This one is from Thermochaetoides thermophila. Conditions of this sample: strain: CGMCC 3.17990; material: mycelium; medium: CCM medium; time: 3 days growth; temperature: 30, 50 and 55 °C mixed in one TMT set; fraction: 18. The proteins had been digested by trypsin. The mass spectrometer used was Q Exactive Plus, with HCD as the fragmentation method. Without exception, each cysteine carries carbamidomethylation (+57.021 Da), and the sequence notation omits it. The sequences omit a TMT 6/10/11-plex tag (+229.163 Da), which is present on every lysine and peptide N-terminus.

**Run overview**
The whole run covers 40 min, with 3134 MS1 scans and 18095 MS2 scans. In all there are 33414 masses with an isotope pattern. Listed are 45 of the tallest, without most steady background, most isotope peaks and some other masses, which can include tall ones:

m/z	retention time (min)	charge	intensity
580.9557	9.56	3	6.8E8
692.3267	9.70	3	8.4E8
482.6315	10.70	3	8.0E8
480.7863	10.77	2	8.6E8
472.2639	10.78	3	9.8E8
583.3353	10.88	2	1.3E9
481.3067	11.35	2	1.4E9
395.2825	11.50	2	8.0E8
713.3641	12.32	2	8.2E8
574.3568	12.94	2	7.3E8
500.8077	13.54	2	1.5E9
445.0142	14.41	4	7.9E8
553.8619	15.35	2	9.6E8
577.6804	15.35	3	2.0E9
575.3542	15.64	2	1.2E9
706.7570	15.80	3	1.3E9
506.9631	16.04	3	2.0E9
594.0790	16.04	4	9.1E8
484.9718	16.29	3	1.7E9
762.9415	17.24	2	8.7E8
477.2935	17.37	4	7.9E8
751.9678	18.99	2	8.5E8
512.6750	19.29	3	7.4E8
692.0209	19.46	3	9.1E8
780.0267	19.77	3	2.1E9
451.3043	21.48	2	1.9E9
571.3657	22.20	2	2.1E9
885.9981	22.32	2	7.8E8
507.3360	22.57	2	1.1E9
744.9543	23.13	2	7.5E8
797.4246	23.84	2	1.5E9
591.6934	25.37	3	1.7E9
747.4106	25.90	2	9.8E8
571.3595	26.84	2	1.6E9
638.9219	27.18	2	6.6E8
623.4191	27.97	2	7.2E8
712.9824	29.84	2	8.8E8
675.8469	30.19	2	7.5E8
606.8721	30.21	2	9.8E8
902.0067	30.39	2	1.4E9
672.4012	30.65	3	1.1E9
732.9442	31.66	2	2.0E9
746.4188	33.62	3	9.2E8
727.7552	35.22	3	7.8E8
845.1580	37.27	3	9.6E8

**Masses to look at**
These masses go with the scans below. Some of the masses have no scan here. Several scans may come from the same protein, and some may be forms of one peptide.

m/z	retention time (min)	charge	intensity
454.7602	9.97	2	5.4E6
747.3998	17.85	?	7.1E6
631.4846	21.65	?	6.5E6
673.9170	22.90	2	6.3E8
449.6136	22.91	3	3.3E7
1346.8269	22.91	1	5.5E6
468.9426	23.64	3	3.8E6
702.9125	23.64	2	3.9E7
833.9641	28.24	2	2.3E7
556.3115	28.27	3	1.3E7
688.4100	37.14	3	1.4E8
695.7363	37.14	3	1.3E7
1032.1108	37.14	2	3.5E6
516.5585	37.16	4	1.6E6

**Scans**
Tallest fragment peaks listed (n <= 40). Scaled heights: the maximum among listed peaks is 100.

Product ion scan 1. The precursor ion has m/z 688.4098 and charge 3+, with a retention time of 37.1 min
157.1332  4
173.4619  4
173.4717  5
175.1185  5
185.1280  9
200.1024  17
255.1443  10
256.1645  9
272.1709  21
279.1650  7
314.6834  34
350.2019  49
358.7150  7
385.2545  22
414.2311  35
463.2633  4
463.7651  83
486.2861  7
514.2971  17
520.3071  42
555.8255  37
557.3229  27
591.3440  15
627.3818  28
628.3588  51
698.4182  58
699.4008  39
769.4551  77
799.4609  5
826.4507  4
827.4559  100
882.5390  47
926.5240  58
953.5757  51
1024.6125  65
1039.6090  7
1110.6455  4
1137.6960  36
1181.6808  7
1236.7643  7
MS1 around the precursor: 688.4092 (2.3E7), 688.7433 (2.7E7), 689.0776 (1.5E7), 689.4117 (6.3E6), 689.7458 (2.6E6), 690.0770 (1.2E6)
Candidate peptides:
#1 AGQAAAQVIAAIAAIELPR (confident)
Protein: Importin-95 (CTHT_0012280, G0S143, Chaetomium thermophilum)
Peak annotations:
827.4559  b7
769.4551  y7
1024.6125  y10
698.4182  y6
926.5240  b8
953.5757  y9
628.3588  b5
882.5390  y8
699.4008  b6
1137.6960  y11
627.3818  y5
557.3229  b4
385.2545  y3
272.1709  y2
200.1024  int. QA
514.2971  y4
255.1443  y2-NH3
185.1280  int. IA
256.1645  int. IAA
1039.6090  b9
1181.6808  b11
1236.7643  y12
486.2861  b3
175.1185  y1
799.4609  a7
1110.6455  b10
157.1332  int. IA-CO

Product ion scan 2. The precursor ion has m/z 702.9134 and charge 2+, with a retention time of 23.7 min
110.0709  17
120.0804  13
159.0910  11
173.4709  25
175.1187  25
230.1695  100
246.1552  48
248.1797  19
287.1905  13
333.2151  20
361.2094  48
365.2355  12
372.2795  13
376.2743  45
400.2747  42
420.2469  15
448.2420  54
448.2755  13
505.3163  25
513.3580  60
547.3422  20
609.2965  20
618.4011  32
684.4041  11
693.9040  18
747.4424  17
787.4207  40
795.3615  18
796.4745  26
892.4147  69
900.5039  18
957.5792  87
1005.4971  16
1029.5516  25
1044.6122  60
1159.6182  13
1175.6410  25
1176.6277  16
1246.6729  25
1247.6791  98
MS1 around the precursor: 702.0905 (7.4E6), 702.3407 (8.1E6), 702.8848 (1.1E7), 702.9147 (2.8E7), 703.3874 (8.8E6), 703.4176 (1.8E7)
Candidate peptides:
#1 MSPLEIEK (confident)
Protein: mitochondrial processing peptidase (CTHT_0055060, G0SBW8, Chaetomium thermophilum)
Peak annotations:
230.1695  tag ion
957.5792  y6
1044.6122  y7
448.2420  b2
361.2094  b1
376.2743  y1
787.4207  b5
618.4011  y3
1029.5516  b7
505.3163  y2
333.2151  a1
900.5039  b6
693.9040  parent-H2O(2+)
747.4424  y4
420.2469  a2
Probable second peptide in the scan: GLLPGEFSEAR (2+, m/z 702.88): y1 175.1187, y2 246.1552, b2 400.2747, b3 513.3580, y5 609.2965, y7 795.3615, b6 796.4745, y8 892.4147, y9 1005.4971, b9 1159.6182

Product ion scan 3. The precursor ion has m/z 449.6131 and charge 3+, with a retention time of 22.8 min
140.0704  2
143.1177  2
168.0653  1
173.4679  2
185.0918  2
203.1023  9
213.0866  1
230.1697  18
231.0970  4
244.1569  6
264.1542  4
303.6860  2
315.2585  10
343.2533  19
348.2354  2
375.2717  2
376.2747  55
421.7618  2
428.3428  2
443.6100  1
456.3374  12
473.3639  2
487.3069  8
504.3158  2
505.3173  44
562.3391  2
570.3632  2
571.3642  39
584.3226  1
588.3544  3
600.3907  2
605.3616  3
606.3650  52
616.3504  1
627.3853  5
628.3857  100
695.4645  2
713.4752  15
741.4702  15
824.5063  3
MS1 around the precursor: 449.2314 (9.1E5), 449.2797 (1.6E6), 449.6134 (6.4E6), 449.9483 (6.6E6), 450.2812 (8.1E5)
Candidate peptides:
#1 IIDGITEK (confident)
Protein: mitochondrial processing peptidase (CTHT_0055060, G0SBW8, Chaetomium thermophilum)
Peak annotations:
628.3857  b4
376.2747  y1
606.3650  y3
505.3173  y2
571.3642  b3
343.2533  b1
230.1697  tag ion
713.4752  a5
741.4702  b5
456.3374  b2
315.2585  a1
203.1023  int. TE-CO
487.3069  y2-H2O
244.1569  y2-H2O(2+)
231.0970  int. TE
588.3544  y3-H2O
824.5063  b6-H2O
303.6860  y3(2+)
600.3907  a4
428.3428  a2
213.0866  int. TE-H2O
443.6100  parent-H2O(3+)

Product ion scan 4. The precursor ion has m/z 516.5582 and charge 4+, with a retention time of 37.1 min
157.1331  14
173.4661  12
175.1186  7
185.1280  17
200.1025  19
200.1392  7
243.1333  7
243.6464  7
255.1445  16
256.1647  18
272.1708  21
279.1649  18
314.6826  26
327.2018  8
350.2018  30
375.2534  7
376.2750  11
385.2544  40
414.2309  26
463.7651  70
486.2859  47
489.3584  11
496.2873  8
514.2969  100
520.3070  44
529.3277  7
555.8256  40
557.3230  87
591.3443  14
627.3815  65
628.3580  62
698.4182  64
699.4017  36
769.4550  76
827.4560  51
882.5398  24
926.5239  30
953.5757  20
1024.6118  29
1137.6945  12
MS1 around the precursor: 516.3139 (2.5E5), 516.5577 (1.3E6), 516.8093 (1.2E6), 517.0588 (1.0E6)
The same neutral mass as scan 1, in a different charge state and at about the same time. The peaks in common include that scan's y4, y5, y6, y7, y8, y9, y10 and y11.
Candidate peptides:
#1 AGQAAAQVIAAIAAIELPR (confident)
Protein: Importin-95 (CTHT_0012280, G0S143, Chaetomium thermophilum)
Peak annotations:
514.2969  y4
557.3230  b4
769.4550  y7
627.3815  y5
698.4182  y6
628.3580  b5
827.4560  b7
486.2859  b3
385.2544  y3
699.4017  b6
926.5239  b8
1024.6118  y10
882.5398  y8
272.1708  y2
953.5757  y9
200.1025  int. QA
256.1647  int. IAA
185.1280  int. IA
255.1445  y2-NH3
157.1331  int. IA-CO
1137.6945  y11
327.2018  int. AAIA
496.2873  y4-H2O
529.3277  a4
175.1186  y1
243.1333  int. IE

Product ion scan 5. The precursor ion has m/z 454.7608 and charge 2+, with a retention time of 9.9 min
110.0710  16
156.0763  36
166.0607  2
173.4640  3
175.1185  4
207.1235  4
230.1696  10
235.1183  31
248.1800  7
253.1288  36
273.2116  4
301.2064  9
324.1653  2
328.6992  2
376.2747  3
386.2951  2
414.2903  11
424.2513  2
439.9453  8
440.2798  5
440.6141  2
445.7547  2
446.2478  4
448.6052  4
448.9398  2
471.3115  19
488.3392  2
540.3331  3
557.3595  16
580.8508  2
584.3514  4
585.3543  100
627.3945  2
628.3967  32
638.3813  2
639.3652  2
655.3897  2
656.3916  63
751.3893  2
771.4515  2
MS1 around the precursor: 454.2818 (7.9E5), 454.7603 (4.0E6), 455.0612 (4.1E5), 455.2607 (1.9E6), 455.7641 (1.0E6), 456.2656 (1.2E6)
Candidate peptides:
#1 ALGNAPH (confident)
Protein: mitochondrial processing peptidase (CTHT_0055060, G0SBW8, Chaetomium thermophilum)
Peak annotations:
585.3543  b4
656.3916  b5
156.0763  y1
253.1288  y2
628.3967  a5
235.1183  y2-H2O
471.3115  b3
557.3595  a4
110.0710  immonium H
414.2903  b2
230.1696  tag ion
301.2064  b1
273.2116  a1
446.2478  parent-NH3(2+)
639.3652  b5-NH3
386.2951  a2
445.7547  parent-H2O(2+)
324.1653  y3
638.3813  b5-H2O

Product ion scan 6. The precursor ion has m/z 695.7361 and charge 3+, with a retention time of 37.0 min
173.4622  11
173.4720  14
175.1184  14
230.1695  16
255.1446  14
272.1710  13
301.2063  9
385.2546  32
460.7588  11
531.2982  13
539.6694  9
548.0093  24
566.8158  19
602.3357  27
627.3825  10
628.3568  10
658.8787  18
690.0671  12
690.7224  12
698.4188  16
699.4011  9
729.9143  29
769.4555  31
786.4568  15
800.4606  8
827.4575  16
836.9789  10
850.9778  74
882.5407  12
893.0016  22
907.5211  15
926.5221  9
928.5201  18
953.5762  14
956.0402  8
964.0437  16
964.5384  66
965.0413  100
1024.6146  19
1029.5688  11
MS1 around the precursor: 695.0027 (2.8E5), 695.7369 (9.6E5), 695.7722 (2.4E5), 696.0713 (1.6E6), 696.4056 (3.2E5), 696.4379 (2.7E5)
Candidate peptides: no peptide assigned

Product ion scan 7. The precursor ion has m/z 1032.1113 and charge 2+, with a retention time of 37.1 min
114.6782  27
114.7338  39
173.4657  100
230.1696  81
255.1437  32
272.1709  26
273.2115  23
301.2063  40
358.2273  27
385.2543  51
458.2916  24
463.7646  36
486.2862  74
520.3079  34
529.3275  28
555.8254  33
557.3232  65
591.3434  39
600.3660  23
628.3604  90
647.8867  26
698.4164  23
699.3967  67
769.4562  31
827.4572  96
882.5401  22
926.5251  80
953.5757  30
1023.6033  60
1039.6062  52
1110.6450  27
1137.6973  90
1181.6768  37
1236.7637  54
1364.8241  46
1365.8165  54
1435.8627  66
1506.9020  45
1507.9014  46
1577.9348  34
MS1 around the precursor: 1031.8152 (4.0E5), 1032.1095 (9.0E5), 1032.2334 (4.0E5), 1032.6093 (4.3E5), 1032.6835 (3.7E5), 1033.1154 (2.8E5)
Same neutral mass as scan 1, in a different charge state and at about the same time. Shared peaks include that scan's y2, y3, y6, y7, y8, y9, y11 and y12.
Candidate peptides:
#1 AGQAAAQVIAAIAAIELPR (confident)
Protein: Importin-95 (CTHT_0012280, G0S143, Chaetomium thermophilum)
Peak annotations:
827.4572  b7
628.3604  b5
1137.6973  y11
230.1696  tag ion
926.5251  b8
486.2862  b3
699.3967  b6
1435.8627  y14
557.3232  b4
1023.6033  parent-NH3(2+)
1236.7637  y12
1365.8165  y13 iso1
1039.6062  b9
385.2543  y3
1364.8241  y13
1507.9014  y15 iso1
1506.9020  y15
301.2063  b1
1181.6768  b11
1577.9348  y16
255.1437  y2-NH3
769.4562  y7
953.5757  y9
529.3275  a4
1110.6450  b10
358.2273  b2
272.1709  y2
458.2916  a3
698.4164  y6
273.2115  a1
600.3660  a5
882.5401  y8

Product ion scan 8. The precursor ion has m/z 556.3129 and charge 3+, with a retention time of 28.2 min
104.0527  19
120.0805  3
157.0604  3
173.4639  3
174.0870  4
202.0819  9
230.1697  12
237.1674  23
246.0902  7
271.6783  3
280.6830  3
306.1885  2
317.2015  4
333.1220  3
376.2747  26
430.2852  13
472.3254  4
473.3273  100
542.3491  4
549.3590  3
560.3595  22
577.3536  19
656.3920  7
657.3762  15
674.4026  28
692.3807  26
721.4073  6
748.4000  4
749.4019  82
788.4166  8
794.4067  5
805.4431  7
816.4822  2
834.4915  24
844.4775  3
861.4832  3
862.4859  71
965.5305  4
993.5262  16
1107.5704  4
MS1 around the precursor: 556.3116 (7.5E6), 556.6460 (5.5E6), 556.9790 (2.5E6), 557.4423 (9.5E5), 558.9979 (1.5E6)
Candidate peptides:
#1 SLFN[Deamidated]GLMNSPK (confident)
Protein: Importin-95 (CTHT_0012280, G0S143, Chaetomium thermophilum)
Peak annotations:
473.3273  y2
749.4019  b5
862.4859  b6
674.4026  y4
376.2747  y1
692.3807  b4
834.4915  a6
237.1674  y2(2+)
560.3595  y3
104.0527  immonium M
577.3536  b3
993.5262  b7
657.3762  y4-NH3
430.2852  b2
230.1697  tag ion
202.0819  int. NS
788.4166  y5-NH3
656.3920  y4-H2O
246.0902  int. MN
805.4431  y5
721.4073  a5
317.2015  b1
174.0870  int. NS-CO
1107.5704  b8
965.5305  a7
542.3491  y3-H2O
120.0805  immonium F
271.6783  y3-H2O(2+)
844.4775  b6-H2O
333.1220  int. MNS
280.6830  y3(2+)
549.3590  a3

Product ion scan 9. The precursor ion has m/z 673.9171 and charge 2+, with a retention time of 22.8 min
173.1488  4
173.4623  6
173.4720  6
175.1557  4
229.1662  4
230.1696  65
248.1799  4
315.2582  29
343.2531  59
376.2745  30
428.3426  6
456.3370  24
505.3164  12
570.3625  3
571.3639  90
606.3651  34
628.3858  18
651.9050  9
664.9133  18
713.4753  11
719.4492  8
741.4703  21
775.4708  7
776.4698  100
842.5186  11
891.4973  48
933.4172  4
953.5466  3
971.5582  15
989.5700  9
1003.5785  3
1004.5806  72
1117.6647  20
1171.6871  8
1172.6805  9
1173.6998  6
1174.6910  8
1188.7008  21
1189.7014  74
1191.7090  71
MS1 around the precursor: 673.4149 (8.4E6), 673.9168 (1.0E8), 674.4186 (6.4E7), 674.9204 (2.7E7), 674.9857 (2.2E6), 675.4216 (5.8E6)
Same neutral mass as scan 3, at another charge and at about the same time. The peaks in common include that scan's b1, b2, b3, b4, b5, y1, y2 and y3.
Candidate peptides:
#1 IIDGITEK (confident)
Protein: mitochondrial processing peptidase (CTHT_0055060, G0SBW8, Chaetomium thermophilum)
Peak annotations:
776.4698  y5
571.3639  b3
1004.5806  y7
230.1696  tag ion
343.2531  b1
891.4973  y6
606.3651  y3
376.2745  y1
315.2582  a1
456.3370  b2
741.4703  b5
628.3858  b4
664.9133  parent-H2O(2+)
971.5582  b7
505.3164  y2
713.4753  a5
842.5186  b6
719.4492  y4
428.3426  a2
953.5466  b7-H2O

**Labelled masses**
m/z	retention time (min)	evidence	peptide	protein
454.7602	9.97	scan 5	ALGNAPH	mitochondrial processing peptidase (G0SBW8)
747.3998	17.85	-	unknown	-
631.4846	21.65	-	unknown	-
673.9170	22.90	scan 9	IIDGITEK	mitochondrial processing peptidase (G0SBW8)
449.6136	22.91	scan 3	IIDGITEK	mitochondrial processing peptidase (G0SBW8)
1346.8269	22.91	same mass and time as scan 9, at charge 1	IIDGITEK	mitochondrial processing peptidase (G0SBW8)
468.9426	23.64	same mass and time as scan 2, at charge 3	MSPLEIEK	mitochondrial processing peptidase (G0SBW8)
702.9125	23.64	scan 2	MSPLEIEK	mitochondrial processing peptidase (G0SBW8)
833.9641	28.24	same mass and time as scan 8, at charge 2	SLFN[Deamidated]GLMNSPK	Importin-95 (G0S143)
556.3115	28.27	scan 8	SLFN[Deamidated]GLMNSPK	Importin-95 (G0S143)
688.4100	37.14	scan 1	AGQAAAQVIAAIAAIELPR	Importin-95 (G0S143)
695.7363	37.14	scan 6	unknown	-
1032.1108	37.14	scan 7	AGQAAAQVIAAIAAIELPR	Importin-95 (G0S143)
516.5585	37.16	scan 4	AGQAAAQVIAAIAAIELPR	Importin-95 (G0S143)

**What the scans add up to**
- Scans 1, 4, 7 and 8: 2 peptides of Importin-95 (CTHT_0012280, G0S143, Chaetomium thermophilum). These scans cover residues 111-129 and 460-470 of its 877 residues.
- Scans 2, 3, 5 and 9: 3 peptides of mitochondrial processing peptidase (CTHT_0055060, G0SBW8, Chaetomium thermophilum). These scans cover residues 350-356 and 458-473 of its 513 residues.